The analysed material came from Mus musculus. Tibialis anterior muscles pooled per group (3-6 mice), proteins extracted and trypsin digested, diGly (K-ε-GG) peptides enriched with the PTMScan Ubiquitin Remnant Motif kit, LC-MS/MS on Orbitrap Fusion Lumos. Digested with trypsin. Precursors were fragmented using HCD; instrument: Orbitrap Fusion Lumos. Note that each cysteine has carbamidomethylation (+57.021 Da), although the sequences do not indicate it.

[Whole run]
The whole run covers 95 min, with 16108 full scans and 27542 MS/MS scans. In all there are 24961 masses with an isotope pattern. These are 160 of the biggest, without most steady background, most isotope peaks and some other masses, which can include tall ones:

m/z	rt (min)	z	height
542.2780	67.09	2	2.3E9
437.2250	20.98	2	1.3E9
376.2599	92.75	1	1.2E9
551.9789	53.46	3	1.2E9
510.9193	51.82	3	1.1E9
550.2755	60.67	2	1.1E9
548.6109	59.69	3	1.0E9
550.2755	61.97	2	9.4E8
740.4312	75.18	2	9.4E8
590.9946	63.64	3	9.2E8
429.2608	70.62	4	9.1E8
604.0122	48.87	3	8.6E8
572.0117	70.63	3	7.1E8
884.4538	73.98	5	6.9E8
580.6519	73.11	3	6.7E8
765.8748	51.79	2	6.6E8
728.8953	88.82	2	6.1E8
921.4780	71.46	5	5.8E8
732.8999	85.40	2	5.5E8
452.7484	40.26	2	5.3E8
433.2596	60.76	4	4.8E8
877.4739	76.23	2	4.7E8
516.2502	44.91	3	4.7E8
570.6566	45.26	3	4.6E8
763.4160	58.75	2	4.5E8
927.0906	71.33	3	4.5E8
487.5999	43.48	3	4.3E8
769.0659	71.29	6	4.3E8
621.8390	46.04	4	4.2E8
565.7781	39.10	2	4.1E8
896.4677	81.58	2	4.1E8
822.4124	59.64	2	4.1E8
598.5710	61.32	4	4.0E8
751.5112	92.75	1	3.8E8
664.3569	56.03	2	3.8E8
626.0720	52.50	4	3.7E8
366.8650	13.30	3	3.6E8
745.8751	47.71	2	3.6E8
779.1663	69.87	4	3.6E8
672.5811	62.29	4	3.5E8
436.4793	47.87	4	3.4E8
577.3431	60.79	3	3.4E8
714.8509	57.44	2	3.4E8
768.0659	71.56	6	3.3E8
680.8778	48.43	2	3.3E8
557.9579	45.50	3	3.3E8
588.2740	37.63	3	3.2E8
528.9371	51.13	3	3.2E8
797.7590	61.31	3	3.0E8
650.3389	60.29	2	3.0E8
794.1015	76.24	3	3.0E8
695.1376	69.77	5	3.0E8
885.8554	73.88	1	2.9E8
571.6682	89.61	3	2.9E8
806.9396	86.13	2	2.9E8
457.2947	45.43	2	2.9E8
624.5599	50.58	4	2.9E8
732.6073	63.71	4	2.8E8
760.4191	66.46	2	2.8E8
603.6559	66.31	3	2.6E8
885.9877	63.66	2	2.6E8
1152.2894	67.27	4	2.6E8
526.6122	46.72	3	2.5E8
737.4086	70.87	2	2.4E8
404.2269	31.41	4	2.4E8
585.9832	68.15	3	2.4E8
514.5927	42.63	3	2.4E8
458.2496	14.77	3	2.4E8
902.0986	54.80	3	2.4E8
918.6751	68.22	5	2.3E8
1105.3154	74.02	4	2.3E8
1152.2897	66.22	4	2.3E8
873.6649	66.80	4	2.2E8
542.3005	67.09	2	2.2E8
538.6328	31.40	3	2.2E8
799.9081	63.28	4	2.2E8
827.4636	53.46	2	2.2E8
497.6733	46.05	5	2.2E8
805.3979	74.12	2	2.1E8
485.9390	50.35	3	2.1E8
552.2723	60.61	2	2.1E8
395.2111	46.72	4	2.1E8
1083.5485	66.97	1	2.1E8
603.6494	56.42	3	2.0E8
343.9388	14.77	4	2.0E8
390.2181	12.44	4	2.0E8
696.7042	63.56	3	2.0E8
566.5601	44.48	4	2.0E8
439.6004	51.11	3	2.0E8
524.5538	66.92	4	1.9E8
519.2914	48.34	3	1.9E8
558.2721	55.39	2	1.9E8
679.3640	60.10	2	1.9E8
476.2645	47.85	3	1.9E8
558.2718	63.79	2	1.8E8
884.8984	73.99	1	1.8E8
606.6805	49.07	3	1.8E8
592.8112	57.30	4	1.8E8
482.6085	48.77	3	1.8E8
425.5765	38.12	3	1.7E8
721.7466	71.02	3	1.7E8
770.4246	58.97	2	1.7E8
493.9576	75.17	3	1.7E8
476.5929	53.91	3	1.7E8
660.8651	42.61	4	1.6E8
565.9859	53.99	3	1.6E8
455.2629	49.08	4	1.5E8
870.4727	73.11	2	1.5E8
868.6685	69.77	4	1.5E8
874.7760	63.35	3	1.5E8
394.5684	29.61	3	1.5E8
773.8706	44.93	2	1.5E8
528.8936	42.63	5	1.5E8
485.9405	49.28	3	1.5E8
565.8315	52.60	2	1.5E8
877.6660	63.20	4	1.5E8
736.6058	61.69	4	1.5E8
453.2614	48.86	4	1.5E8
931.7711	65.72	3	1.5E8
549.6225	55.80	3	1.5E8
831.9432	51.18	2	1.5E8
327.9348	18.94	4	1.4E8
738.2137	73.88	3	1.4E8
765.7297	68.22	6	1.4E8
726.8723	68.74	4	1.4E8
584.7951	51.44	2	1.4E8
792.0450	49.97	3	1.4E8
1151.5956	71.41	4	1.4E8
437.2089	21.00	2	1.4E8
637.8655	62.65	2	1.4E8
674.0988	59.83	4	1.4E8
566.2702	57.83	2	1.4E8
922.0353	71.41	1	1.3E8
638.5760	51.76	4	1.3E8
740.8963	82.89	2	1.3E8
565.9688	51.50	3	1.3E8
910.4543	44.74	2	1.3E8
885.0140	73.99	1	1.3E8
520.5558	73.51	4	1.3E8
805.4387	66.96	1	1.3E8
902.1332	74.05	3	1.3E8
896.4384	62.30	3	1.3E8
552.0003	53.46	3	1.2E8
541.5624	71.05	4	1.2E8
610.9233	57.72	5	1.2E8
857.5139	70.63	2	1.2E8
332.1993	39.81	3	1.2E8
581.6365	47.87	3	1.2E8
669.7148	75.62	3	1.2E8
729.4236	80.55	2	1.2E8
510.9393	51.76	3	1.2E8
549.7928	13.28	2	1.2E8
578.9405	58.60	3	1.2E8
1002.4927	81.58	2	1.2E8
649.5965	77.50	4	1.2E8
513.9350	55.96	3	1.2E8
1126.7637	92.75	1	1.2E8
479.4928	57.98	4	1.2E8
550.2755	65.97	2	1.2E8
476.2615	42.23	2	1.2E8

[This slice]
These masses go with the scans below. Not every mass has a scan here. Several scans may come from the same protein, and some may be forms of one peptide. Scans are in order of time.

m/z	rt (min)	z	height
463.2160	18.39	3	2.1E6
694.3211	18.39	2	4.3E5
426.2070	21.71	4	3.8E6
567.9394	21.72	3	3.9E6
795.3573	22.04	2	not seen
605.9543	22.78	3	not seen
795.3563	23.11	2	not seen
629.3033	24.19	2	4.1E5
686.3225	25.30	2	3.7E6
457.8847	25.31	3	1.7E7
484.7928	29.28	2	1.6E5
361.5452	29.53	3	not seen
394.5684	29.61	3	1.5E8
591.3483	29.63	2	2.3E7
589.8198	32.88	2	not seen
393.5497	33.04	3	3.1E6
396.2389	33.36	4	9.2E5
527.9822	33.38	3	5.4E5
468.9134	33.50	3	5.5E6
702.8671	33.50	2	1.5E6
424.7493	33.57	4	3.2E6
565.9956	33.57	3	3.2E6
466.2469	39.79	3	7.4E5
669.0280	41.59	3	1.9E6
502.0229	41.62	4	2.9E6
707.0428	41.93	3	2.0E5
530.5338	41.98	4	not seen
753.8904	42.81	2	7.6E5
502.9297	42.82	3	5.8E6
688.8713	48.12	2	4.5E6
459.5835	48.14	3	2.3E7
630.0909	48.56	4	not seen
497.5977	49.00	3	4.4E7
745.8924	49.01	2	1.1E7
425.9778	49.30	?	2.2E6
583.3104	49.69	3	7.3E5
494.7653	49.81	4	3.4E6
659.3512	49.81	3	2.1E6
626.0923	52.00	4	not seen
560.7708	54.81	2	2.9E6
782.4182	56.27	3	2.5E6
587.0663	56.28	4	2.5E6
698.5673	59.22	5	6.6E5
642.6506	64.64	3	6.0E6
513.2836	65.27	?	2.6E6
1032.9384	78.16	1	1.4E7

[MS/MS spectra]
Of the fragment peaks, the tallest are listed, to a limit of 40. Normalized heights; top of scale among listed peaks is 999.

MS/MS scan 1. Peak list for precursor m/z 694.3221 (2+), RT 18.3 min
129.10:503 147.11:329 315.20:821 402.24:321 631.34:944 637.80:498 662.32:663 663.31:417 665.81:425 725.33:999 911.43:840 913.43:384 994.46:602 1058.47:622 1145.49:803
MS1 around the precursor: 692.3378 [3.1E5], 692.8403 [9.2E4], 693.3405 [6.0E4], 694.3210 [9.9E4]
Identified fragments: {"147.11": "y1 +K", "315.20": "y3 +PA", "402.24": "y4 +S", "725.33": "y6 +YC", "911.43": "y8 +SV", "1058.47": "y9 +M[+15.9949]", "1145.49": "y10 +S", "663.31": "b5", "129.10": "y1-18", "994.46": "y9-64", "662.32": "precursor-64(2+)"}
Candidate: K[+114.0429]SM[+15.9949]SVYCSPAK (99%)
Protein: Sarcoplasmic/endoplasmic reticulum calcium ATPase 1 (Atp2a1, Q8R429)

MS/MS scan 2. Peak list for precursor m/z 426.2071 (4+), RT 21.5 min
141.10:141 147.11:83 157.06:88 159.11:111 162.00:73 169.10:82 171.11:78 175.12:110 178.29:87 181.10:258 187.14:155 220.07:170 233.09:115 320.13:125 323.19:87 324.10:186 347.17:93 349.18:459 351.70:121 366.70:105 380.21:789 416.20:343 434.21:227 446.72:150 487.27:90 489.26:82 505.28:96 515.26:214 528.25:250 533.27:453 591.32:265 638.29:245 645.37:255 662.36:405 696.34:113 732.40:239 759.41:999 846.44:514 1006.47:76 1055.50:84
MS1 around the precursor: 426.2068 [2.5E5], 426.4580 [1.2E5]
Identified fragments: {"175.12": "y1 +R", "349.18": "y3 +SS", "591.32": "y4 +K[+114.0429]", "662.36": "y5 +A", "759.41": "y6 +P", "380.21": "y6(2+)", "846.44": "y7 +S", "1006.47": "y8 +C", "347.17": "b3 +KSM", "434.21": "b4 +S", "533.27": "b5 +V", "696.34": "b6 +Y", "416.20": "b4-18", "515.26": "b5-18", "505.28": "a5", "141.10": "int. PA-28", "169.10": "int. PA", "324.10": "int. YC"}
Candidate: KSMSVYCSPAK[+114.0429]SSR (99%)
Protein: Sarcoplasmic/endoplasmic reticulum calcium ATPase 1 (Atp2a1, Q8R429)

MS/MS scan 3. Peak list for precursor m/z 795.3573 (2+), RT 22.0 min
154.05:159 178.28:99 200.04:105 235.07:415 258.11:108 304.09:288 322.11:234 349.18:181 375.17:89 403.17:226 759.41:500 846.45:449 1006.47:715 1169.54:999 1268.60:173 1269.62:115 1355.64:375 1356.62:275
Compared with scan 2, this peptide measures about 112.10 Da lighter. Recurring here: that scan's y3, y6, y7 and y8. Moved by the same mass: scan 2's b3 to 235.07 (b2 here), b4 to 322.11 (b3 here).
Identified fragments: {"349.18": "y3 +SSR", "759.41": "y6 +PAK[+114.0429]", "846.45": "y7 +S", "1006.47": "y8 +C", "1169.54": "y9 +Y", "1268.60": "y10 +V", "1355.64": "y11 +S", "235.07": "b2 +SM[+15.9949]", "322.11": "b3 +S", "258.11": "b3-64", "304.09": "b3-18", "403.17": "b4-18"}
Candidate: SM[+15.9949]SVYCSPAK[+114.0429]SSR (99%)
Protein: Sarcoplasmic/endoplasmic reticulum calcium ATPase 1 (Atp2a1, Q8R429)

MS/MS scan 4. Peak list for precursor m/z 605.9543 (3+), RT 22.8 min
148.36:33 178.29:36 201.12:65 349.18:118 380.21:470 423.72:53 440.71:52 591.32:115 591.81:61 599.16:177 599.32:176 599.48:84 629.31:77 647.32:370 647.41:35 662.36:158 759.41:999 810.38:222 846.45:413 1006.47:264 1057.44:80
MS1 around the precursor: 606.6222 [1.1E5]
Identified fragments: {"349.18": "y3 +SSR", "591.32": "y4 +K[+114.0429]", "662.36": "y5 +A", "759.41": "y6 +P", "380.21": "y6(2+)", "846.45": "y7 +S", "423.72": "y7(2+)", "1006.47": "y8 +C", "647.32": "b5", "810.38": "b6 +Y", "1057.44": "b8 +CS", "629.31": "b5-18"}
Candidate: K[+114.0429]SMSVYCSPAK[+114.0429]SSR (40%); none of these (60%)
Protein: Sarcoplasmic/endoplasmic reticulum calcium ATPase 1 (Atp2a1, Q8R429), if the peptide is right

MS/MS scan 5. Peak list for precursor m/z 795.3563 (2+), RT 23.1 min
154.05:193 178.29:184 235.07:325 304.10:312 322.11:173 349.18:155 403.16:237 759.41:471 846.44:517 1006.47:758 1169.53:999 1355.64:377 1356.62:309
The same precursor as scan 3. Shared peaks include that scan's b2, b3, y3, y6, y7, y8, y9 and y11.
Identified fragments: {"349.18": "y3 +SSR", "759.41": "y6 +PAK[+114.0429]", "846.44": "y7 +S", "1006.47": "y8 +C", "1169.53": "y9 +Y", "1355.64": "y11 +SV", "235.07": "b2 +SM[+15.9949]", "322.11": "b3 +S", "304.10": "b3-18", "403.16": "b4-18"}
Candidate: SM[+15.9949]SVYCSPAK[+114.0429]SSR (99%)
Protein: Sarcoplasmic/endoplasmic reticulum calcium ATPase 1 (Atp2a1, Q8R429)

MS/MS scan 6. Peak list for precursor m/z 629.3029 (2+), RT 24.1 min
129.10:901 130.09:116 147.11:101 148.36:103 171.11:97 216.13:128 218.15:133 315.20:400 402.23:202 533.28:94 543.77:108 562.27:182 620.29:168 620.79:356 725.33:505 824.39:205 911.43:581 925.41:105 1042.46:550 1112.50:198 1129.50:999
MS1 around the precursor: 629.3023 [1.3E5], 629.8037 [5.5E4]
Compared with scan 1, the neutral mass is about 130.04 Da lighter. The peaks in common include that scan's y1, y3, y4, y6 and y8. Shifted by that mass: that scan's b5 to 533.28.
Identified fragments: {"147.11": "y1 +K", "218.15": "y2 +A", "315.20": "y3 +P", "402.23": "y4 +S", "562.27": "y5 +C", "725.33": "y6 +Y", "824.39": "y7 +V", "911.43": "y8 +S", "1042.46": "y9 +M", "1129.50": "y10 +S", "216.13": "b2 +KS", "533.28": "b5 +MSV", "129.10": "y1-18", "130.09": "y1-17", "620.29": "precursor-18(2+)", "620.79": "precursor-17(2+)"}
Candidate: KSMSVYCSPAK (99%)
Protein: Sarcoplasmic/endoplasmic reticulum calcium ATPase 1 (Atp2a1, Q8R429)

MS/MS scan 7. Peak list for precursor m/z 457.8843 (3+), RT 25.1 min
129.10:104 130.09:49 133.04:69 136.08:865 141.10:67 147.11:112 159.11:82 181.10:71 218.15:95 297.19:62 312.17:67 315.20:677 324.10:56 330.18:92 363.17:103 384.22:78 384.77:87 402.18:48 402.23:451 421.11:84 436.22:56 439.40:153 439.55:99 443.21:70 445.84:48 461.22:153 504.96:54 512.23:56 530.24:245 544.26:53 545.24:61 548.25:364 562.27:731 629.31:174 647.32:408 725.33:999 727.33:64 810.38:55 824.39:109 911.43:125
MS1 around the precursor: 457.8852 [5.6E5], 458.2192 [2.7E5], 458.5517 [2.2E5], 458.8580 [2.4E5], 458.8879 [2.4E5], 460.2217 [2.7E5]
Relative to scan 1, this peptide measures about 16.00 Da lighter. The peaks in common include scan 1's y1, y3, y4, y6 and y8. Moved by the same mass: scan 1's b5 to 647.32.
Identified fragments: {"147.11": "y1 +K", "218.15": "y2 +A", "315.20": "y3 +P", "402.23": "y4 +S", "562.27": "y5 +C", "725.33": "y6 +Y", "363.17": "y6(2+)", "824.39": "y7 +V", "911.43": "y8 +S", "330.18": "b2 +K[+114.0429]S", "461.22": "b3 +M", "548.25": "b4 +S", "647.32": "b5 +V", "810.38": "b6 +Y", "129.10": "y1-18", "130.09": "y1-17", "297.19": "y3-18", "384.22": "y4-18", "544.26": "y5-18", "545.24": "y5-17", "312.17": "b2-18", "443.21": "b3-18", "530.24": "b4-18", "629.31": "b5-18", "324.10": "int. YC", "133.04": "imm. C(cam)", "136.08": "imm. Y"}
Candidate: K[+114.0429]SMSVYCSPAK (99%)
Protein: Sarcoplasmic/endoplasmic reticulum calcium ATPase 1 (Atp2a1, Q8R429)

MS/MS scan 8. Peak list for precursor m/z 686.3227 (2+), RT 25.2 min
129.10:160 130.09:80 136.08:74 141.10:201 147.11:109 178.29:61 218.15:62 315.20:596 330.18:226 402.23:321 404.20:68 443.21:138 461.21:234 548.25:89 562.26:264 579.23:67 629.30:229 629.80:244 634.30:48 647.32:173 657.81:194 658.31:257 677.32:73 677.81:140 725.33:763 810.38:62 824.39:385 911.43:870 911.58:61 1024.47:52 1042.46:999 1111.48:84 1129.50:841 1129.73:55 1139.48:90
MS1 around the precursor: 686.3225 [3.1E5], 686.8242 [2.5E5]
Same neutral mass as scan 7, in a different charge state and at about the same time. Recurring here: that scan's y1, y2, y3, y4, y5, y6, y7 and y8.
Identified fragments: {"147.11": "y1 +K", "218.15": "y2 +A", "315.20": "y3 +P", "402.23": "y4 +S", "562.26": "y5 +C", "725.33": "y6 +Y", "824.39": "y7 +V", "911.43": "y8 +S", "1042.46": "y9 +M", "1129.50": "y10 +S", "330.18": "b2 +K[+114.0429]S", "461.21": "b3 +M", "548.25": "b4 +S", "647.32": "b5 +V", "810.38": "b6 +Y", "129.10": "y1-18", "130.09": "y1-17", "1111.48": "y10-18", "443.21": "b3-18", "629.30": "b5-18", "677.32": "precursor-18(2+)", "677.81": "precursor-17(2+)", "136.08": "imm. Y"}
Candidate: K[+114.0429]SMSVYCSPAK (99%)
Protein: Sarcoplasmic/endoplasmic reticulum calcium ATPase 1 (Atp2a1, Q8R429)

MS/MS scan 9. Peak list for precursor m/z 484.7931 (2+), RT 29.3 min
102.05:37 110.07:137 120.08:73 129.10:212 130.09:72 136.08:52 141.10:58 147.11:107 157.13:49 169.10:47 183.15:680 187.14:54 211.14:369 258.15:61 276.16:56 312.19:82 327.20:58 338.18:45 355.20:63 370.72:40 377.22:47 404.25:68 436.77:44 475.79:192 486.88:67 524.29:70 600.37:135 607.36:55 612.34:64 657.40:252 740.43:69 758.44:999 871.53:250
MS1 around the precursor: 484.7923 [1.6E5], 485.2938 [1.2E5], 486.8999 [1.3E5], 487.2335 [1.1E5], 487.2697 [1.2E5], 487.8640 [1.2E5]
Identified fragments: {"147.11": "y1 +K", "276.16": "y2 +E", "404.25": "y3 +K", "600.37": "y5 +PV", "657.40": "y6 +G", "758.44": "y7 +T", "871.53": "y8 +L", "211.14": "b2 +PL", "312.19": "b3 +T", "129.10": "y1-18", "130.09": "y1-17", "258.15": "y2-18", "740.43": "y7-18", "370.72": "y7-18(2+)", "183.15": "a2", "475.79": "precursor-18(2+)", "355.20": "int. TGPV", "102.05": "imm. E"}
Candidate: PLTGPVKEK (99%)
Protein: Sarcoplasmic/endoplasmic reticulum calcium ATPase 1 (Atp2a1, Q8R429)

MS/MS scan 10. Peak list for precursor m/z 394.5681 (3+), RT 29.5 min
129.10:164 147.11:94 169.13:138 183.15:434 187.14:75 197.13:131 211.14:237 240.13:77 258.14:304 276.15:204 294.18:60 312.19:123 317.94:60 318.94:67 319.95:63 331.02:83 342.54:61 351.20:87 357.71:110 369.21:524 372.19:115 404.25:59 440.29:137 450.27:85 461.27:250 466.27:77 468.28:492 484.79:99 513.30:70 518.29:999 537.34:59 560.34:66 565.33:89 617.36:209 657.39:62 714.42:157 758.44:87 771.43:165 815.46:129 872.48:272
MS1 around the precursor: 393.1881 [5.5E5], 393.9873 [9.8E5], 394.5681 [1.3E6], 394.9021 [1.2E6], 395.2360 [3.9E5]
Relative to scan 9, the neutral mass is about 213.11 Da heavier. Shared peaks include that scan's y1 and y2. Shifted by that mass: scan 9's y3 to 617.36 (y4 here).
Identified fragments: {"147.11": "y1 +K", "276.15": "y2 +E", "518.29": "y3 +K[+114.0429]", "617.36": "y4 +V", "714.42": "y5 +P", "357.71": "y5(2+)", "771.43": "y6 +G", "872.48": "y7 +T", "197.13": "b2 +VP", "468.28": "b5 +LTG", "565.33": "b6 +P", "129.10": "y1-18", "258.14": "y2-18", "450.27": "b5-18", "169.13": "a2", "440.29": "a5", "537.34": "a6", "183.15": "int. PL-28", "211.14": "int. PL", "294.18": "int. PLT-18", "312.19": "int. PLT", "369.21": "int. PLTG", "372.19": "int. K[+114.0429]E", "466.27": "int. PLTGP"}
Candidate: VPLTGPVK[+114.0429]EK (99%)
Protein: Sarcoplasmic/endoplasmic reticulum calcium ATPase 1 (Atp2a1, Q8R429)

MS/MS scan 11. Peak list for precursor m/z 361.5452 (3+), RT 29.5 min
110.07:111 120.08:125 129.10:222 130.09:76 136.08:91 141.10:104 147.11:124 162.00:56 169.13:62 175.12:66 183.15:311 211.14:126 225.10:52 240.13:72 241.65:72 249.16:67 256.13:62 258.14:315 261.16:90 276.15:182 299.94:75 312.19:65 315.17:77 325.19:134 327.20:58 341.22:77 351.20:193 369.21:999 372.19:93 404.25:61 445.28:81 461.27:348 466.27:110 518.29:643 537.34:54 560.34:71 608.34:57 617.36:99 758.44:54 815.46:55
Against scan 10, this peptide measures about 99.07 Da lighter. Shared peaks include that scan's y1, y2, y3 and y4. Shifted by that mass: that scan's b5 to 369.21 (b4 here), b6 to 466.27 (b5 here).
Identified fragments: {"147.11": "y1 +K", "276.15": "y2 +E", "518.29": "y3 +K[+114.0429]", "617.36": "y4 +V", "211.14": "b2 +PL", "312.19": "b3 +T", "369.21": "b4 +G", "466.27": "b5 +P", "129.10": "y1-18", "130.09": "y1-17", "258.14": "y2-18", "351.20": "b4-18", "183.15": "a2", "341.22": "a4", "256.13": "int. TGP", "372.19": "int. K[+114.0429]E"}
Candidate: PLTGPVK[+114.0429]EK (99%)
Protein: Sarcoplasmic/endoplasmic reticulum calcium ATPase 1 (Atp2a1, Q8R429)

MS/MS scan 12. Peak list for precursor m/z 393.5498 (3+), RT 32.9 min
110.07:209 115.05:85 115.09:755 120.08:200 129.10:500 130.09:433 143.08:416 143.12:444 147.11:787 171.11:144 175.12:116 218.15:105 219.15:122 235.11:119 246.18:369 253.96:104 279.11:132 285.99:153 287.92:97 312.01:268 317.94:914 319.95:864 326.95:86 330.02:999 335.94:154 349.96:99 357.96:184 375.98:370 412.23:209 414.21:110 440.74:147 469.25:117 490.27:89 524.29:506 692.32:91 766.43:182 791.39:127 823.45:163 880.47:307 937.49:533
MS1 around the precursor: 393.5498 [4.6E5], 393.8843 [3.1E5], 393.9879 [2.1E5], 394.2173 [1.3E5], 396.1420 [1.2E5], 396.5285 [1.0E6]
Identified fragments: {"147.11": "y1 +K", "246.18": "y2 +V", "524.29": "y4 +MF", "766.43": "y5 +K[+114.0429]", "880.47": "y6 +N", "440.74": "y6(2+)", "937.49": "y7 +G", "469.25": "y7(2+)", "143.08": "b2 +AA", "129.10": "y1-18", "130.09": "y1-17", "115.09": "a2", "143.12": "int. AV-28", "171.11": "int. AV", "279.11": "int. MF", "414.21": "int. GNK[+114.0429]", "120.08": "imm. F"}
Candidate: AAVGNK[+114.0429]MFVK (99%)
Protein: Sarcoplasmic/endoplasmic reticulum calcium ATPase 1 (Atp2a1, Q8R429)

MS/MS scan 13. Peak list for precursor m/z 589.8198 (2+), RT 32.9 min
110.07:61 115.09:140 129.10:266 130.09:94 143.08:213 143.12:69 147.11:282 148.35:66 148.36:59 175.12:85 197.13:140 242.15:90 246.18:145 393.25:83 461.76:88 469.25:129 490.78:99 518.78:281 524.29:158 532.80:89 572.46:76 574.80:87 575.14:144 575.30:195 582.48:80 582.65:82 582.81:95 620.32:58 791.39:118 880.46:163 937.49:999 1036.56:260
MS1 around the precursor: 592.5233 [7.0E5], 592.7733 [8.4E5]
Same neutral mass as scan 12, in a different charge state and at about the same time. The peaks in common include that scan's b2, y1, y2, y4, y6, y7 and y7(2+).
Identified fragments: {"147.11": "y1 +K", "246.18": "y2 +V", "393.25": "y3 +F", "524.29": "y4 +M", "880.46": "y6 +NK[+114.0429]", "937.49": "y7 +G", "469.25": "y7(2+)", "1036.56": "y8 +V", "518.78": "y8(2+)", "143.08": "b2 +AA", "242.15": "b3 +V", "129.10": "y1-18", "130.09": "y1-17", "115.09": "a2", "620.32": "int. K[+114.0429]MFV"}
Candidate: AAVGNK[+114.0429]MFVK (99%)
Protein: Sarcoplasmic/endoplasmic reticulum calcium ATPase 1 (Atp2a1, Q8R429)

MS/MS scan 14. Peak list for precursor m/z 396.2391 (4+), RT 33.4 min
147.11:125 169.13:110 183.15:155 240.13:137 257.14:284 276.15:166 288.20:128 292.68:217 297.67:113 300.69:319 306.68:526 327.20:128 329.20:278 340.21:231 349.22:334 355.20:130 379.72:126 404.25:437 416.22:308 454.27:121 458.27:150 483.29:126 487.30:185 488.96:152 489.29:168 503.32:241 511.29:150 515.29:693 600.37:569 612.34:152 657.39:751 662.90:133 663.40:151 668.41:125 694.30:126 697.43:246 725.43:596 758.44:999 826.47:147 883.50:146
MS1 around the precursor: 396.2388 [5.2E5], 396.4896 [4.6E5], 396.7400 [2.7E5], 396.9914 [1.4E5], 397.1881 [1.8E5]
Compared with scan 9, the neutral mass is about 613.36 Da heavier. Shared peaks include that scan's y1, y2, y3, y5, y6 and y7.
Identified fragments: {"147.11": "y1 +K", "276.15": "y2 +E", "404.25": "y3 +K", "503.32": "y4 +V", "600.37": "y5 +P", "300.69": "y5(2+)", "657.39": "y6 +G", "329.20": "y6(2+)", "758.44": "y7 +T", "379.72": "y7(2+)", "662.90": "y12(2+)", "515.29": "b5", "240.13": "b3-18", "454.27": "b9-18(2+)", "487.30": "a5", "355.20": "int. TGPV", "416.22": "int. GTTR", "458.27": "int. TTRV", "663.40": "y12(2+) iso1"}
Candidate: VGTTRVPLTGPVKEK (99%)
Protein: Sarcoplasmic/endoplasmic reticulum calcium ATPase 1 (Atp2a1, Q8R429)

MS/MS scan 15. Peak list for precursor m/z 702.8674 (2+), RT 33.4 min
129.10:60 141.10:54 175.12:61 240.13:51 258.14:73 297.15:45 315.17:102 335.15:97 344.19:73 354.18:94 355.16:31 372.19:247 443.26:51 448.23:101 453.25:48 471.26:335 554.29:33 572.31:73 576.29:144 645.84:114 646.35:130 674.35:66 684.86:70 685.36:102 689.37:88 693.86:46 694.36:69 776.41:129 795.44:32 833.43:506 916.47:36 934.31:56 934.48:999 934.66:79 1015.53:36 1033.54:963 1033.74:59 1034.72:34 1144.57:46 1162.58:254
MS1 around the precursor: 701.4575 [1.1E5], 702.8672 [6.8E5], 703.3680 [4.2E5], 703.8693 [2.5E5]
Identified fragments: {"175.12": "y1 +R", "335.15": "y2 +C", "448.23": "y3 +L", "576.29": "y4 +Q", "689.37": "y5 +I", "776.41": "y6 +S", "833.43": "y7 +G", "934.48": "y8 +T", "1033.54": "y9 +V", "1162.58": "y10 +E", "372.19": "b2 +K[+114.0429]E", "471.26": "b3 +V", "572.31": "b4 +T", "315.17": "b5(2+) +G", "916.47": "y8-18", "1015.53": "y9-18", "1144.57": "y10-18", "354.18": "b2-18", "355.16": "b2-17", "453.25": "b3-18", "554.29": "b4-18", "344.19": "a2", "443.26": "a3", "693.86": "precursor-18(2+)", "694.36": "precursor-17(2+)", "240.13": "int. VTG-18", "258.14": "int. VTG"}
Candidate: K[+114.0429]EVTGSIQLCR (99%)
Protein: Sarcoplasmic/endoplasmic reticulum calcium ATPase 1 (Atp2a1, Q8R429)

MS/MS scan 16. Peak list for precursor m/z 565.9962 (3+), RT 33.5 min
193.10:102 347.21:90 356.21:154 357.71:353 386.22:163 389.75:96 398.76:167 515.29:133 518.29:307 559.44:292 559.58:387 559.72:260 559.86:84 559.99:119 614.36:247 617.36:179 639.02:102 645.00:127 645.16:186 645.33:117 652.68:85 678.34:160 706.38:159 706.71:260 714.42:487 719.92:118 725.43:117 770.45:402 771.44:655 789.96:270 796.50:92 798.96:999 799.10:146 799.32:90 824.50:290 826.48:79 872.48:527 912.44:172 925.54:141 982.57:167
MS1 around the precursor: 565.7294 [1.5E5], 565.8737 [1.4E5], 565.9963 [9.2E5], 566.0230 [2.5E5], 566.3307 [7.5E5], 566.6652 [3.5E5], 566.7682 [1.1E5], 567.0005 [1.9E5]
Against scan 14, this peptide measures about 114.04 Da heavier. Shared peaks include that scan's b5. Shifted by that mass, divided by the ion's charge: that scan's y3 to 518.29, y4 to 617.36, y5 to 714.42, y5(2+) to 357.71, y6 to 771.44.
Identified fragments: {"518.29": "y3 +K[+114.0429]EK", "617.36": "y4 +V", "714.42": "y5 +P", "357.71": "y5(2+)", "771.44": "y6 +G", "386.22": "y6(2+)", "872.48": "y7 +T", "719.92": "y12(2+)", "770.45": "y13(2+) +T", "798.96": "y14(2+) +G", "515.29": "b5", "614.36": "b6 +V", "356.21": "b7(2+) +P", "824.50": "b8 +L", "925.54": "b9 +T", "982.57": "b10 +G", "789.96": "y14-18(2+)", "347.21": "b7-18(2+)", "796.50": "a8", "559.99": "precursor-18(3+)"}
Candidate: VGTTRVPLTGPVK[+114.0429]EK (95%); VGTTRVPLTGPVKEK[+114.0429] (5%)
Protein: Sarcoplasmic/endoplasmic reticulum calcium ATPase 1 (Atp2a1, Q8R429)

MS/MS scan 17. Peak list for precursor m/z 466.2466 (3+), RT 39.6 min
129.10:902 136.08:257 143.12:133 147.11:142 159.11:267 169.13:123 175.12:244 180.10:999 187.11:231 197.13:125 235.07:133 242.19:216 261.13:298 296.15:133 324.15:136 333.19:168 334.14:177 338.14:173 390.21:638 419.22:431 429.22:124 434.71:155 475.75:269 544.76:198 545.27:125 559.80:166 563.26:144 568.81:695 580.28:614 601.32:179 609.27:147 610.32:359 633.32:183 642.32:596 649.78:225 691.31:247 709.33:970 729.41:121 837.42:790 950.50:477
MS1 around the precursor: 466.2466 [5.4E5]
Identified fragments: {"175.12": "y1 +R", "333.19": "y3 +TG", "390.21": "y4 +G", "580.28": "y5 +W[+3.9949]", "709.33": "y6 +E", "837.42": "y7 +K", "419.22": "y7(2+)", "950.50": "y8 +I", "475.75": "y8(2+)", "568.81": "y10(2+) +SV", "642.32": "y11(2+) +M[+15.9949]", "261.13": "b2 +IM[+15.9949]", "563.26": "y5-17", "691.31": "y6-18", "559.80": "y10-18(2+)", "610.32": "y11-64(2+)", "633.32": "y11-18(2+)", "197.13": "b2-64", "429.22": "b4-18", "159.11": "int. SV-28", "187.11": "int. SV", "235.07": "int. M[+15.9949]S", "242.19": "int. IK", "334.14": "int. M[+15.9949]SV"}
Candidate: IM[+15.9949]SVIKEW[+3.9949]GTGR (90%)
Protein: Sarcoplasmic/endoplasmic reticulum calcium ATPase 1 (Atp2a1, Q8R429)

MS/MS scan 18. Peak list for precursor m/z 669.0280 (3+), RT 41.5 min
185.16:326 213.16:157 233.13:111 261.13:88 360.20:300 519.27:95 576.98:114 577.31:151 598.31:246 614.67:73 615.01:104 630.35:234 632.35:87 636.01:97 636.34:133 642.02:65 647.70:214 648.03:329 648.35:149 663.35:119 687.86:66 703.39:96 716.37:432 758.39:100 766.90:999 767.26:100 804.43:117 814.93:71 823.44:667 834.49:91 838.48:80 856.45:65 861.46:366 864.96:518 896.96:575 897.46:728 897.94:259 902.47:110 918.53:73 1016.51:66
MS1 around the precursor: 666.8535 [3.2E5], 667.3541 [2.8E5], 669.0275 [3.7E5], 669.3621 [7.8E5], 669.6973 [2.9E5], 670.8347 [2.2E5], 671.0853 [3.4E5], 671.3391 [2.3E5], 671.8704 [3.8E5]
Identified fragments: {"630.35": "y11(2+)", "687.86": "y12(2+) +D", "716.37": "y13(2+) +G", "766.90": "y14(2+) +T", "823.44": "y15(2+) +I", "896.96": "y16(2+) +M[+15.9949]", "598.31": "y16(3+)", "636.01": "y17(3+) +I", "213.16": "b2 +VI", "360.20": "b3 +M[+15.9949]", "758.39": "y14-17(2+)", "814.93": "y15-17(2+)", "864.96": "y16-64(2+)", "185.16": "a2", "647.70": "precursor-64(3+)", "663.35": "precursor-17(3+)", "233.13": "int. IM[+15.9949]-28", "261.13": "int. IM[+15.9949]", "636.34": "y17(3+) iso1", "648.03": "precursor-64(3+) iso1", "897.46": "y16(2+) iso1"}
Candidate: VIM[+15.9949]ITGDNKGTAIAICRR (90%)
Protein: Sarcoplasmic/endoplasmic reticulum calcium ATPase 1 (Atp2a1, Q8R429)

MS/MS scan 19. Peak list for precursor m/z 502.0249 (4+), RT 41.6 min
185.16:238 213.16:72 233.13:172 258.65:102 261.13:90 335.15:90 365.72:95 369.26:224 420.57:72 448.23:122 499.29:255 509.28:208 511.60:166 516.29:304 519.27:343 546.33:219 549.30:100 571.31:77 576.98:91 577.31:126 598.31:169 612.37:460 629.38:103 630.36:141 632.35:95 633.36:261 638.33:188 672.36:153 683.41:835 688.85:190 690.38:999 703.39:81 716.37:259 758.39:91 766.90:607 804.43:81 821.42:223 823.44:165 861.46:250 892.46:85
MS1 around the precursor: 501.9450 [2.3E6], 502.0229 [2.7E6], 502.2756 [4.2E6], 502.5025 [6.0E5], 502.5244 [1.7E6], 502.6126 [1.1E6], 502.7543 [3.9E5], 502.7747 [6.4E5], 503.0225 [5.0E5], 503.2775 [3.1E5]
The same neutral mass as scan 18, at another charge and at about the same time. The peaks in common include that scan's b2, y11(2+), y13(2+), y14(2+), y15(2+) and y16(3+).
Identified fragments: {"509.28": "y9(2+)", "630.36": "y11(2+) +NK", "420.57": "y11(3+)", "716.37": "y13(2+) +GD", "766.90": "y14(2+) +T", "511.60": "y14(3+)", "823.44": "y15(2+) +I", "549.30": "y15(3+)", "598.31": "y16(3+) +M[+15.9949]", "213.16": "b2 +VI", "758.39": "y14-17(2+)", "185.16": "a2"}
Candidate: VIM[+15.9949]ITGDNKGTAIAICRR (90%)
Protein: Sarcoplasmic/endoplasmic reticulum calcium ATPase 1 (Atp2a1, Q8R429)
Looks chimeric with: KAEIGIAMGSGTAVAK, 3+, precursor 501.94. Ions: b5 499.29, y6 546.33, b6 612.37, y7 633.36, b7 683.41, y8 690.38, y9 821.42, y10 892.46

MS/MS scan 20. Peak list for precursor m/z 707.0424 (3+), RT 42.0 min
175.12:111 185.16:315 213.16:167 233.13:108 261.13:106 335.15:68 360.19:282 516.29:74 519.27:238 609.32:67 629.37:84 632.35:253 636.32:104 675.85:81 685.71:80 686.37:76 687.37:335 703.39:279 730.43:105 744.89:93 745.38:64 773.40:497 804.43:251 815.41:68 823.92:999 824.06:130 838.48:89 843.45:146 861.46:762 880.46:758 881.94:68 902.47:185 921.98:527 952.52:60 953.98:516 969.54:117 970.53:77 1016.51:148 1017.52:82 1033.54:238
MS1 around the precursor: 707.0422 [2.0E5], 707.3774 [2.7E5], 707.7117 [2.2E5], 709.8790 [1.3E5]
Compared with scan 19, the neutral mass is about 114.03 Da heavier. The peaks in common include that scan's b2. Moved by the same mass, divided by the ion's charge: that scan's y11(2+) to 687.37, y13(2+) to 773.40, y14(2+) to 823.92, y15(2+) to 880.46, y16(3+) to 636.32.
Identified fragments: {"175.12": "y1 +R", "687.37": "y11(2+)", "744.89": "y12(2+) +D", "773.40": "y13(2+) +G", "823.92": "y14(2+) +T", "880.46": "y15(2+) +I", "953.98": "y16(2+) +M[+15.9949]", "636.32": "y16(3+)", "213.16": "b2 +VI", "360.19": "b3 +M[+15.9949]", "815.41": "y14-17(2+)", "921.98": "y16-64(2+)", "185.16": "a2", "685.71": "precursor-64(3+)", "233.13": "int. IM[+15.9949]-28", "261.13": "int. IM[+15.9949]"}
Candidate: VIM[+15.9949]ITGDNK[+114.0429]GTAIAICRR (90%)
Protein: Sarcoplasmic/endoplasmic reticulum calcium ATPase 1 (Atp2a1, Q8R429)

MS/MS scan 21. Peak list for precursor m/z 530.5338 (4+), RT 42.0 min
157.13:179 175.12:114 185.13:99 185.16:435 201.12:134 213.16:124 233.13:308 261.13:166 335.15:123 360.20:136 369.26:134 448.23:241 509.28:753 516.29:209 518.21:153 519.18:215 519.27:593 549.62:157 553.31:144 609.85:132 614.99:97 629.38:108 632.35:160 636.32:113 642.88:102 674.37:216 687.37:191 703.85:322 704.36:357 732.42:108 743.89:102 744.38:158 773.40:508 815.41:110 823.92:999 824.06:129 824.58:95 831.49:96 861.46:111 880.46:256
The same neutral mass as scan 20, at another charge and at about the same time. The peaks in common include that scan's b2, b3, y1, y11(2+), y13(2+), y14(2+), y15(2+) and y16(3+).
Identified fragments: {"175.12": "y1 +R", "509.28": "y9(2+)", "687.37": "y11(2+) +NK[+114.0429]", "773.40": "y13(2+) +GD", "823.92": "y14(2+) +T", "549.62": "y14(3+)", "880.46": "y15(2+) +I", "636.32": "y16(3+) +M[+15.9949]", "213.16": "b2 +VI", "360.20": "b3 +M[+15.9949]", "815.41": "y14-17(2+)", "185.16": "a2", "157.13": "int. AI-28", "185.13": "int. AI", "233.13": "int. IM[+15.9949]-28", "261.13": "int. IM[+15.9949]"}
Candidate: VIM[+15.9949]ITGDNK[+114.0429]GTAIAICRR (90%)
Protein: Sarcoplasmic/endoplasmic reticulum calcium ATPase 1 (Atp2a1, Q8R429)

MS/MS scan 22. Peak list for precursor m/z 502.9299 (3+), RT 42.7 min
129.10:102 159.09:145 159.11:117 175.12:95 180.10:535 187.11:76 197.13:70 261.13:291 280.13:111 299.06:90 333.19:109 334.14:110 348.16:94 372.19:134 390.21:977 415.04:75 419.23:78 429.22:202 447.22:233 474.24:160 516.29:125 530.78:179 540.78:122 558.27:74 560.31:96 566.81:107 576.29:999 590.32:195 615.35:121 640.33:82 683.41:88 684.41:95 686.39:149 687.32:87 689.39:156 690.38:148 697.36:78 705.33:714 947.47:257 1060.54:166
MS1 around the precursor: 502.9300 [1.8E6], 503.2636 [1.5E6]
Relative to scan 17, the neutral mass is about 110.05 Da heavier. Recurring here: that scan's b2, y1, y3 and y4. Moved by the same mass, divided by the ion's charge: scan 17's y7 to 947.47, y7(2+) to 474.24, y8 to 1060.54, y8(2+) to 530.78.
Identified fragments: {"175.12": "y1 +R", "333.19": "y3 +TG", "390.21": "y4 +G", "576.29": "y5 +W", "705.33": "y6 +E", "947.47": "y7 +K[+114.0429]", "474.24": "y7(2+)", "1060.54": "y8 +I", "530.78": "y8(2+)", "261.13": "b2 +IM[+15.9949]", "348.16": "b3 +S", "447.22": "b4 +V", "560.31": "b5 +I", "558.27": "y5-18", "280.13": "y5-17(2+)", "687.32": "y6-18", "197.13": "b2-64", "429.22": "b4-18", "419.23": "a4", "159.11": "int. SV-28", "187.11": "int. SV", "334.14": "int. M[+15.9949]SV", "159.09": "imm. W"}
Candidate: IM[+15.9949]SVIK[+114.0429]EWGTGR (99%)
Protein: Sarcoplasmic/endoplasmic reticulum calcium ATPase 1 (Atp2a1, Q8R429)

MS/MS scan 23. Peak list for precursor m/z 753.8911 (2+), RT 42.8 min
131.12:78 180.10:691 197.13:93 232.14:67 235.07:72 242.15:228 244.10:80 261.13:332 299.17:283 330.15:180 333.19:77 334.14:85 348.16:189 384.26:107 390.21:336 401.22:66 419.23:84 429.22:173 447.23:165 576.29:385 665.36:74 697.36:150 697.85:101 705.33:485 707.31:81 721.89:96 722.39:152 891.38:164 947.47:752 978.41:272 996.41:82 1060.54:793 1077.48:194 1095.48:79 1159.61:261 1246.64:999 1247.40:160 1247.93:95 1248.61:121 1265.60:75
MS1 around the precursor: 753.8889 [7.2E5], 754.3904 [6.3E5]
The same neutral mass as scan 22, at another charge and at about the same time. Shared peaks include that scan's b3, b4, y3, y4, y5, y6, y7 and y8.
Identified fragments: {"232.14": "y2 +GR", "333.19": "y3 +T", "390.21": "y4 +G", "576.29": "y5 +W", "705.33": "y6 +E", "947.47": "y7 +K[+114.0429]", "1060.54": "y8 +I", "1159.61": "y9 +V", "1246.64": "y10 +S", "261.13": "b2 +IM[+15.9949]", "348.16": "b3 +S", "447.23": "b4 +V", "197.13": "b2-64", "330.15": "b3-18", "429.22": "b4-18", "419.23": "a4", "721.89": "precursor-64(2+)", "235.07": "int. M[+15.9949]S", "334.14": "int. M[+15.9949]SV", "722.39": "precursor-64(2+) iso1"}
Candidate: IM[+15.9949]SVIK[+114.0429]EWGTGR (99%)
Protein: Sarcoplasmic/endoplasmic reticulum calcium ATPase 1 (Atp2a1, Q8R429)

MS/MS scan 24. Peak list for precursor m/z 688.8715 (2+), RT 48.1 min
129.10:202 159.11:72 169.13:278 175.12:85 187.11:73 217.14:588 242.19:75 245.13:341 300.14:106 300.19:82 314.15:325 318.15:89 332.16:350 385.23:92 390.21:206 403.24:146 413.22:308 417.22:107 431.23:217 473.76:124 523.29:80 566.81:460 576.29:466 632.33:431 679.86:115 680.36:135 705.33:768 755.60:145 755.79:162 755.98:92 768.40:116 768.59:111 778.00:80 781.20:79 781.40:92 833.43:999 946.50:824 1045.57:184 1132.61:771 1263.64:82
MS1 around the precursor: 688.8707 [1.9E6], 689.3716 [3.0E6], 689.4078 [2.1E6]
Relative to scan 17, this peptide measures about 19.99 Da lighter. The peaks in common include scan 17's y1 and y4. Shifted by that mass, divided by the ion's charge: that scan's y11(2+) to 632.33.
Identified fragments: {"175.12": "y1 +R", "390.21": "y4 +GTG", "576.29": "y5 +W", "705.33": "y6 +E", "833.43": "y7 +K", "417.22": "y7(2+)", "946.50": "y8 +I", "473.76": "y8(2+)", "1045.57": "y9 +V", "523.29": "y9(2+)", "1132.61": "y10 +S", "566.81": "y10(2+)", "1263.64": "y11 +M", "632.33": "y11(2+)", "245.13": "b2 +IM", "332.16": "b3 +S", "431.23": "b4 +V", "314.15": "b3-18", "413.22": "b4-18", "217.14": "a2", "403.24": "a4", "679.86": "precursor-18(2+)", "680.36": "precursor-17(2+)", "159.11": "int. SV-28", "187.11": "int. SV", "242.19": "int. IK", "300.14": "int. MSV-18", "300.19": "int. SVI", "318.15": "int. MSV"}
Candidate: IMSVIKEWGTGR (99%)
Protein: Sarcoplasmic/endoplasmic reticulum calcium ATPase 1 (Atp2a1, Q8R429)

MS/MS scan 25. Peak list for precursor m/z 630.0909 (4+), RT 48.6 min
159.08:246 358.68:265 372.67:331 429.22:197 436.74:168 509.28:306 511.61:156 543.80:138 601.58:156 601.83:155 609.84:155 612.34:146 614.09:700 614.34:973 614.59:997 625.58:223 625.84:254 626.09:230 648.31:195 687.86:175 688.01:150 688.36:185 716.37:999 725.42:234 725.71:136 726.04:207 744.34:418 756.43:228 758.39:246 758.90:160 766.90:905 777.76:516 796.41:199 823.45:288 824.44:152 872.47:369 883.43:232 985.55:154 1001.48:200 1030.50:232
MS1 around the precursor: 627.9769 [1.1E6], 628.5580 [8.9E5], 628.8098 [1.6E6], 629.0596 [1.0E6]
Relative to scan 19, the neutral mass is about 512.26 Da heavier. Shared peaks include scan 19's y9(2+), y13(2+), y14(2+), y14(3+) and y15(2+). Shifted by that mass: scan 19's b2 to 725.42 (b7 here).
Identified fragments: {"509.28": "y9(2+)", "687.86": "y12(2+) +DNK", "716.37": "y13(2+) +G", "766.90": "y14(2+) +T", "511.61": "y14(3+)", "823.45": "y15(2+) +I", "777.76": "y21(3+)", "612.34": "b6", "725.42": "b7 +I", "872.47": "b8 +M[+15.9949]", "436.74": "b8(2+)", "985.55": "b9 +I", "543.80": "b10(2+) +T", "758.39": "y14-17(2+)", "159.08": "a2", "614.09": "precursor-64(4+)", "625.58": "precursor-18(4+)", "625.84": "precursor-17(4+)", "614.34": "precursor-64(4+) iso1", "614.59": "precursor-64(4+) iso2", "626.09": "precursor-17(4+) iso1", "688.36": "y12(2+) iso1"}
Candidate: DAGIRVIM[+15.9949]ITGDNKGTAIAICRR (90%)
Protein: Sarcoplasmic/endoplasmic reticulum calcium ATPase 1 (Atp2a1, Q8R429)

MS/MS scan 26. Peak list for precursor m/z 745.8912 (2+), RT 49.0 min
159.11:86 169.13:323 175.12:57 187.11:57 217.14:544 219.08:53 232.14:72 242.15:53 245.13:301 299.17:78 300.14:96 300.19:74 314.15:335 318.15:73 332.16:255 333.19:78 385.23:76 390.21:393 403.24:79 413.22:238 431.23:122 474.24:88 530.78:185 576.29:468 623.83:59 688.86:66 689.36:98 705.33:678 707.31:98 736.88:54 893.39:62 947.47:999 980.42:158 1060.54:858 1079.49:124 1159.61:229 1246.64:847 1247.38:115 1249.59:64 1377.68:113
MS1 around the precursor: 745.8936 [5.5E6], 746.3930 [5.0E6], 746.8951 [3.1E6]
Compared with scan 23, the neutral mass is about 16.00 Da lighter. Recurring here: scan 23's y3, y4, y5, y6, y7, y8, y9 and y10. Shifted by that mass: that scan's b2 to 245.13, b3 to 332.16, b4 to 431.23.
Identified fragments: {"175.12": "y1 +R", "232.14": "y2 +G", "333.19": "y3 +T", "390.21": "y4 +G", "576.29": "y5 +W", "705.33": "y6 +E", "947.47": "y7 +K[+114.0429]", "474.24": "y7(2+)", "1060.54": "y8 +I", "530.78": "y8(2+)", "1159.61": "y9 +V", "1246.64": "y10 +S", "623.83": "y10(2+)", "1377.68": "y11 +M", "245.13": "b2 +IM", "332.16": "b3 +S", "431.23": "b4 +V", "314.15": "b3-18", "413.22": "b4-18", "217.14": "a2", "403.24": "a4", "736.88": "precursor-18(2+)", "159.11": "int. SV-28", "187.11": "int. SV", "219.08": "int. MS", "300.19": "int. SVI", "318.15": "int. MSV"}
Candidate: IMSVIK[+114.0429]EWGTGR (99%)
Protein: Sarcoplasmic/endoplasmic reticulum calcium ATPase 1 (Atp2a1, Q8R429)
Looks chimeric with: LQGIVSWGSGCAQK, 2+, precursor 745.87. Ions: b2 242.15, b3 299.17, y7 707.31, y8 893.39, y9 980.42, y10 1079.49, y12 1249.59

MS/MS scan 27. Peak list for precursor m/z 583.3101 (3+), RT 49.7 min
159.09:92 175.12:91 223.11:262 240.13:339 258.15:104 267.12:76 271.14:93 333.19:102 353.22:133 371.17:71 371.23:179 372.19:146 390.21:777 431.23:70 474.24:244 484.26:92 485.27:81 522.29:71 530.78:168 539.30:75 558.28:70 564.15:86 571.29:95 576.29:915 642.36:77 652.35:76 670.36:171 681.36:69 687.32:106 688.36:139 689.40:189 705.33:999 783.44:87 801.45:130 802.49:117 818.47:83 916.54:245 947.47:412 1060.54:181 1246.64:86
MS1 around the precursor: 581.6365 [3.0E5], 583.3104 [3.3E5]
Relative to scan 26, this peptide measures about 257.14 Da heavier. The peaks in common include scan 26's y4, y5, y6, y7, y7(2+), y8, y8(2+) and y10. Shifted by that mass: that scan's b4 to 688.36 (b6 here).
Identified fragments: {"175.12": "y1 +R", "333.19": "y3 +TG", "390.21": "y4 +G", "576.29": "y5 +W", "705.33": "y6 +E", "947.47": "y7 +K[+114.0429]", "474.24": "y7(2+)", "1060.54": "y8 +I", "530.78": "y8(2+)", "1246.64": "y10 +SV", "258.15": "b2 +EK", "371.23": "b3 +I", "688.36": "b6 +MSV", "801.45": "b7 +I", "558.28": "y5-18", "687.32": "y6-18", "240.13": "b2-18", "353.22": "b3-18", "484.26": "b4-18", "571.29": "b5-18", "670.36": "b6-18", "783.44": "b7-18", "372.19": "int. K[+114.0429]E", "431.23": "int. IMSV", "485.27": "int. IK[+114.0429]E", "159.09": "imm. W"}
Candidate: EKIMSVIK[+114.0429]EWGTGR (99%)
Protein: Sarcoplasmic/endoplasmic reticulum calcium ATPase 1 (Atp2a1, Q8R429)

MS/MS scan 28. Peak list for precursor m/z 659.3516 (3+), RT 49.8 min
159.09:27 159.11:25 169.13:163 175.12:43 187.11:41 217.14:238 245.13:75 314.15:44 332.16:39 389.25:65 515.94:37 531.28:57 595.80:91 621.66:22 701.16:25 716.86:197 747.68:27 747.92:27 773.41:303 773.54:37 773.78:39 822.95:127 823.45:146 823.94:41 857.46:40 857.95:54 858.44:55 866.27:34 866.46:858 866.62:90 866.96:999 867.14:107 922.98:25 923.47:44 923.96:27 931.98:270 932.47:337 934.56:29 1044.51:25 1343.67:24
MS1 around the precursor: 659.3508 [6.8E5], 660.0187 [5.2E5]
Relative to scan 26, this peptide measures about 485.27 Da heavier. Recurring here: that scan's b2, b3 and y1. Shifted by that mass, divided by the ion's charge: scan 26's y7(2+) to 716.86 (y11(2+) here), y8(2+) to 773.41 (y12(2+) here), y10(2+) to 866.46 (y14(2+) here).
Identified fragments: {"175.12": "y1 +R", "389.25": "y3 +TL", "531.28": "y9(2+)", "595.80": "y10(2+) +E", "716.86": "y11(2+) +K[+114.0429]", "773.41": "y12(2+) +I", "822.95": "y13(2+) +V", "866.46": "y14(2+) +S", "931.98": "y15(2+) +M", "621.66": "y15(3+)", "245.13": "b2 +IM", "332.16": "b3 +S", "857.46": "y8-18", "858.44": "y8-17", "857.95": "y14-17(2+)", "922.98": "y15-18(2+)", "923.47": "y15-17(2+)", "314.15": "b3-18", "217.14": "a2", "159.11": "int. SV-28", "187.11": "int. SV", "159.09": "imm. W", "823.45": "y13(2+) iso1", "866.96": "y14(2+) iso1"}
Candidate: IMSVIK[+114.0429]EWGTGRDTLR (99%)
Protein: Sarcoplasmic/endoplasmic reticulum calcium ATPase 1 (Atp2a1, Q8R429)

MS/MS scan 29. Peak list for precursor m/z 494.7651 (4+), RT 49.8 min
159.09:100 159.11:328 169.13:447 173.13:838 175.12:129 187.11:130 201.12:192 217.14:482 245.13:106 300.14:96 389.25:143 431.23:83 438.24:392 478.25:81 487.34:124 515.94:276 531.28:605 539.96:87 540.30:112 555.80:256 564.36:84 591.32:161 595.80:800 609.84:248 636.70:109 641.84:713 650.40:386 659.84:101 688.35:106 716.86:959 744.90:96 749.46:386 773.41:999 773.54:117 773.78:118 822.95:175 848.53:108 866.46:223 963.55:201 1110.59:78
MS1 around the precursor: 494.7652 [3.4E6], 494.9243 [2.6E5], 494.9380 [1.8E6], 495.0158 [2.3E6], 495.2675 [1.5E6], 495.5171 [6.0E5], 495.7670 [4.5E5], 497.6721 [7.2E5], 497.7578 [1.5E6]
The same neutral mass as scan 28, in a different charge state and at about the same time. The peaks in common include that scan's y1, y3, y9(2+), y10(2+), y11(2+), y12(2+), y13(2+) and y14(2+).
Identified fragments: {"175.12": "y1 +R", "389.25": "y3 +TL", "438.24": "y8(2+)", "531.28": "y9(2+) +W", "595.80": "y10(2+) +E", "716.86": "y11(2+) +K[+114.0429]", "478.25": "y11(3+)", "773.41": "y12(2+) +I", "515.94": "y12(3+)", "822.95": "y13(2+) +V", "866.46": "y14(2+) +S", "245.13": "b2 +IM", "431.23": "b4 +SV", "217.14": "a2", "159.11": "int. SV-28", "187.11": "int. SV", "159.09": "imm. W"}
Candidate: IMSVIK[+114.0429]EWGTGRDTLR (99%)
Protein: Sarcoplasmic/endoplasmic reticulum calcium ATPase 1 (Atp2a1, Q8R429)
Looks chimeric with: TVTAM[+15.9949]DVVYALKR, 3+, precursor 494.94. Ions: b2 201.12, y4 487.34, y5 650.40, y6 749.46, y7 848.53

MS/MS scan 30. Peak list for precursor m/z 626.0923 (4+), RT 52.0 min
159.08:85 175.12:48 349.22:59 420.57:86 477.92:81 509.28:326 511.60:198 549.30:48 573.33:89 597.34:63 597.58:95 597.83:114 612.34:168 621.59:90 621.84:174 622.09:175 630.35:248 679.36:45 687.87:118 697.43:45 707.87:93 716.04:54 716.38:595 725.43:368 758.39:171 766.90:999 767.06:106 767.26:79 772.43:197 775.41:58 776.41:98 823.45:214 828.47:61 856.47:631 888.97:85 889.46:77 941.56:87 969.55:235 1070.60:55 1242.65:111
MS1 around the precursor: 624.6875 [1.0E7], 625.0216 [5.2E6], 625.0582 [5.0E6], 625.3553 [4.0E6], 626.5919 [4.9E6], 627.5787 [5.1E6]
Against scan 25, this peptide measures about 15.99 Da lighter. Shared peaks include scan 25's b6, b7, y9(2+), y12(2+), y13(2+), y14(2+), y14(3+) and y15(2+). Moved by the same mass, divided by the ion's charge: that scan's b8 to 856.47, b9 to 969.55, y21(3+) to 772.43.
Identified fragments: {"175.12": "y1 +R", "509.28": "y9(2+)", "573.33": "y10(2+) +K", "630.35": "y11(2+) +N", "420.57": "y11(3+)", "687.87": "y12(2+) +D", "716.38": "y13(2+) +G", "477.92": "y13(3+)", "766.90": "y14(2+) +T", "511.60": "y14(3+)", "823.45": "y15(2+) +I", "549.30": "y15(3+)", "888.97": "y16(2+) +M", "772.43": "y21(3+)", "597.34": "y22(4+) +A", "612.34": "b6", "725.43": "b7 +I", "856.47": "b8 +M", "969.55": "b9 +I", "1070.60": "b10 +T", "1242.65": "b12 +GD", "621.84": "b12(2+)", "776.41": "b22(3+)", "679.36": "y12-17(2+)", "707.87": "y13-17(2+)", "758.39": "y14-17(2+)", "159.08": "a2", "697.43": "a7", "828.47": "a8", "941.56": "a9", "621.59": "precursor-18(4+)", "597.58": "y22(4+) iso1", "597.83": "y22(4+) iso2"}
Candidate: DAGIRVIMITGDNKGTAIAICRR (99%)
Protein: Sarcoplasmic/endoplasmic reticulum calcium ATPase 1 (Atp2a1, Q8R429)

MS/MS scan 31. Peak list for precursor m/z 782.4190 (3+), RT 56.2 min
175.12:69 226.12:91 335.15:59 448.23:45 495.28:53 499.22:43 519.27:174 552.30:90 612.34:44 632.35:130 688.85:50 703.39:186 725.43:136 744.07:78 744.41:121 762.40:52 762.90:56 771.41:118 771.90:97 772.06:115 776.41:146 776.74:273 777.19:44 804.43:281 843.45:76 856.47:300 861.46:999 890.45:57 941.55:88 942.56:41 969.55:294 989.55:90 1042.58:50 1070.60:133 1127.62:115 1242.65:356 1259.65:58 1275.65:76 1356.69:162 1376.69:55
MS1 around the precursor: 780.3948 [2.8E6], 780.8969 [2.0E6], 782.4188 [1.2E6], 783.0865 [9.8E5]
Against scan 30, the neutral mass is about 156.10 Da lighter. The peaks in common include scan 30's b6, b7, b8, b9, b10, b12 and y1. Shifted by that mass, divided by the ion's charge: that scan's y10(2+) to 495.28 (y9(2+) here), y11(2+) to 552.30 (y10(2+) here), y14(2+) to 688.85 (y13(2+) here).
Identified fragments: {"175.12": "y1 +R", "335.15": "y2 +C", "448.23": "y3 +I", "519.27": "y4 +A", "632.35": "y5 +I", "703.39": "y6 +A", "804.43": "y7 +T", "861.46": "y8 +G", "989.55": "y9 +K", "495.28": "y9(2+)", "552.30": "y10(2+) +N", "1275.65": "y12 +GD", "1376.69": "y13 +T", "688.85": "y13(2+)", "744.07": "y21(3+)", "612.34": "b6", "725.43": "b7 +I", "856.47": "b8 +M", "969.55": "b9 +I", "1070.60": "b10 +T", "1127.62": "b11 +G", "1242.65": "b12 +D", "1356.69": "b13 +N", "771.41": "b15(2+) +KG", "843.45": "y8-18", "1042.58": "y19-18(2+)", "762.40": "b15-18(2+)", "762.90": "b15-17(2+)", "776.41": "precursor-18(3+)", "776.74": "precursor-17(3+)", "744.41": "y21(3+) iso1"}
Candidate: DAGIRVIMITGDNKGTAIAICR (99%)
Protein: Sarcoplasmic/endoplasmic reticulum calcium ATPase 1 (Atp2a1, Q8R429)

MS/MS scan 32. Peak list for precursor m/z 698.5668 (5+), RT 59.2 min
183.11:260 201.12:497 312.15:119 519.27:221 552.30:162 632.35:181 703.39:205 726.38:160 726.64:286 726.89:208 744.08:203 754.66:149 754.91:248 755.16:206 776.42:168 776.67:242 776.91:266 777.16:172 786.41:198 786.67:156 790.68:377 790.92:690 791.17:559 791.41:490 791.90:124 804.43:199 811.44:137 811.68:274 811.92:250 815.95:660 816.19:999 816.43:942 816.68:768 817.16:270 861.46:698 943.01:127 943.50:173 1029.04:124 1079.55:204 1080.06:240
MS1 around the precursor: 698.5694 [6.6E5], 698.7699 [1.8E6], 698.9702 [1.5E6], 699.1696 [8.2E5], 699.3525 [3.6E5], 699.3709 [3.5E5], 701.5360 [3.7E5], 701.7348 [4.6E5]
Relative to scan 31, this peptide measures about 1143.56 Da heavier. The peaks in common include scan 31's y4, y5, y6, y7, y8, y10(2+) and y21(3+).
Identified fragments: {"519.27": "y4", "632.35": "y5 +I", "703.39": "y6 +A", "804.43": "y7 +T", "861.46": "y8 +G", "552.30": "y10(2+) +NK", "744.08": "y21(3+)", "312.15": "b3-18", "201.12": "a2"}
Candidate: EVTGSIQLCRDAGIRVIMITGDNKGTAIAICR (60%); none of these (40%)
Protein: Sarcoplasmic/endoplasmic reticulum calcium ATPase 1 (Atp2a1, Q8R429), if the peptide is right

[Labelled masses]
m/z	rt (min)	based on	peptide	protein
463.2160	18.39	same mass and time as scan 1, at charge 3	K[+114.0429]SM[+15.9949]SVYCSPAK	Atp2a1
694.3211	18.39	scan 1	K[+114.0429]SM[+15.9949]SVYCSPAK	Atp2a1
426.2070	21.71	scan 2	KSMSVYCSPAK[+114.0429]SSR	Atp2a1
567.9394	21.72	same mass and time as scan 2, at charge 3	KSMSVYCSPAK[+114.0429]SSR	Atp2a1
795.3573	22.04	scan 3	SM[+15.9949]SVYCSPAK[+114.0429]SSR	Atp2a1
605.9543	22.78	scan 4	K[+114.0429]SMSVYCSPAK[+114.0429]SSR (only a guess)	Atp2a1, if the peptide is right
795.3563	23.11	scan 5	SM[+15.9949]SVYCSPAK[+114.0429]SSR	Atp2a1
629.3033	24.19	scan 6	KSMSVYCSPAK	Atp2a1
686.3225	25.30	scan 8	K[+114.0429]SMSVYCSPAK	Atp2a1
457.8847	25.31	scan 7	K[+114.0429]SMSVYCSPAK	Atp2a1
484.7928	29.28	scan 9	PLTGPVKEK	Atp2a1
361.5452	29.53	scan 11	PLTGPVK[+114.0429]EK	Atp2a1
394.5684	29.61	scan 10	VPLTGPVK[+114.0429]EK	Atp2a1
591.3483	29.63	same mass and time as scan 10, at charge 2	VPLTGPVK[+114.0429]EK	Atp2a1
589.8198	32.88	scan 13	AAVGNK[+114.0429]MFVK	Atp2a1
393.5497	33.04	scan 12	AAVGNK[+114.0429]MFVK	Atp2a1
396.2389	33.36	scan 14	VGTTRVPLTGPVKEK	Atp2a1
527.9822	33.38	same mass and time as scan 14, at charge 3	VGTTRVPLTGPVKEK	Atp2a1
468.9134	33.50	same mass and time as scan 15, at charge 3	K[+114.0429]EVTGSIQLCR	Atp2a1
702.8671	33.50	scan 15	K[+114.0429]EVTGSIQLCR	Atp2a1
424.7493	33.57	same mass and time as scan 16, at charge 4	VGTTRVPLTGPVK[+114.0429]EK (site uncertain)	Atp2a1
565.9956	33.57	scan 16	VGTTRVPLTGPVK[+114.0429]EK (site uncertain)	Atp2a1
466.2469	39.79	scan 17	IM[+15.9949]SVIKEW[+3.9949]GTGR	Atp2a1
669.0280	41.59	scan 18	VIM[+15.9949]ITGDNKGTAIAICRR	Atp2a1
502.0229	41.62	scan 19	VIM[+15.9949]ITGDNKGTAIAICRR	Atp2a1
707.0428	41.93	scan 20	VIM[+15.9949]ITGDNK[+114.0429]GTAIAICRR	Atp2a1
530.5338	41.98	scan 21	VIM[+15.9949]ITGDNK[+114.0429]GTAIAICRR	Atp2a1
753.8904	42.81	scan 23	IM[+15.9949]SVIK[+114.0429]EWGTGR	Atp2a1
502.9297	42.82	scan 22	IM[+15.9949]SVIK[+114.0429]EWGTGR	Atp2a1
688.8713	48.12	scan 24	IMSVIKEWGTGR	Atp2a1
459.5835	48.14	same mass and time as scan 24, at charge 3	IMSVIKEWGTGR	Atp2a1
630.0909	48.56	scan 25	DAGIRVIM[+15.9949]ITGDNKGTAIAICRR	Atp2a1
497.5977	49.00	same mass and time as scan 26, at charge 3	IMSVIK[+114.0429]EWGTGR	Atp2a1
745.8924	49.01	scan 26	IMSVIK[+114.0429]EWGTGR	Atp2a1
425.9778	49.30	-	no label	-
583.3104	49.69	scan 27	EKIMSVIK[+114.0429]EWGTGR	Atp2a1
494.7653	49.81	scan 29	IMSVIK[+114.0429]EWGTGRDTLR	Atp2a1
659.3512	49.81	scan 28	IMSVIK[+114.0429]EWGTGRDTLR	Atp2a1
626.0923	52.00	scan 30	DAGIRVIMITGDNKGTAIAICRR	Atp2a1
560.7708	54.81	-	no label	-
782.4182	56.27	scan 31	DAGIRVIMITGDNKGTAIAICR	Atp2a1
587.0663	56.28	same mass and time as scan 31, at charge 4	DAGIRVIMITGDNKGTAIAICR	Atp2a1
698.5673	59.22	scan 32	EVTGSIQLCRDAGIRVIMITGDNKGTAIAICR (uncertain)	Atp2a1, if the peptide is right
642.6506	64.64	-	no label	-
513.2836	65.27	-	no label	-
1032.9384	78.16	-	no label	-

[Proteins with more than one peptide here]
- Scans 1, 2, 3, 5, 6, 7, 8, 9, 10, 11, 12, 13, 14, 15, 16, 17, 18, 19, 20, 21, 22, 23, 24, 25, 26, 27, 28, 29, 30 and 31: 14 peptides of Sarcoplasmic/endoplasmic reticulum calcium ATPase 1 (Atp2a1, Q8R429). These scans cover residues 492-515, 530-560 and 605-638 of its 994 residues. Scans 4 and 32 may belong here too.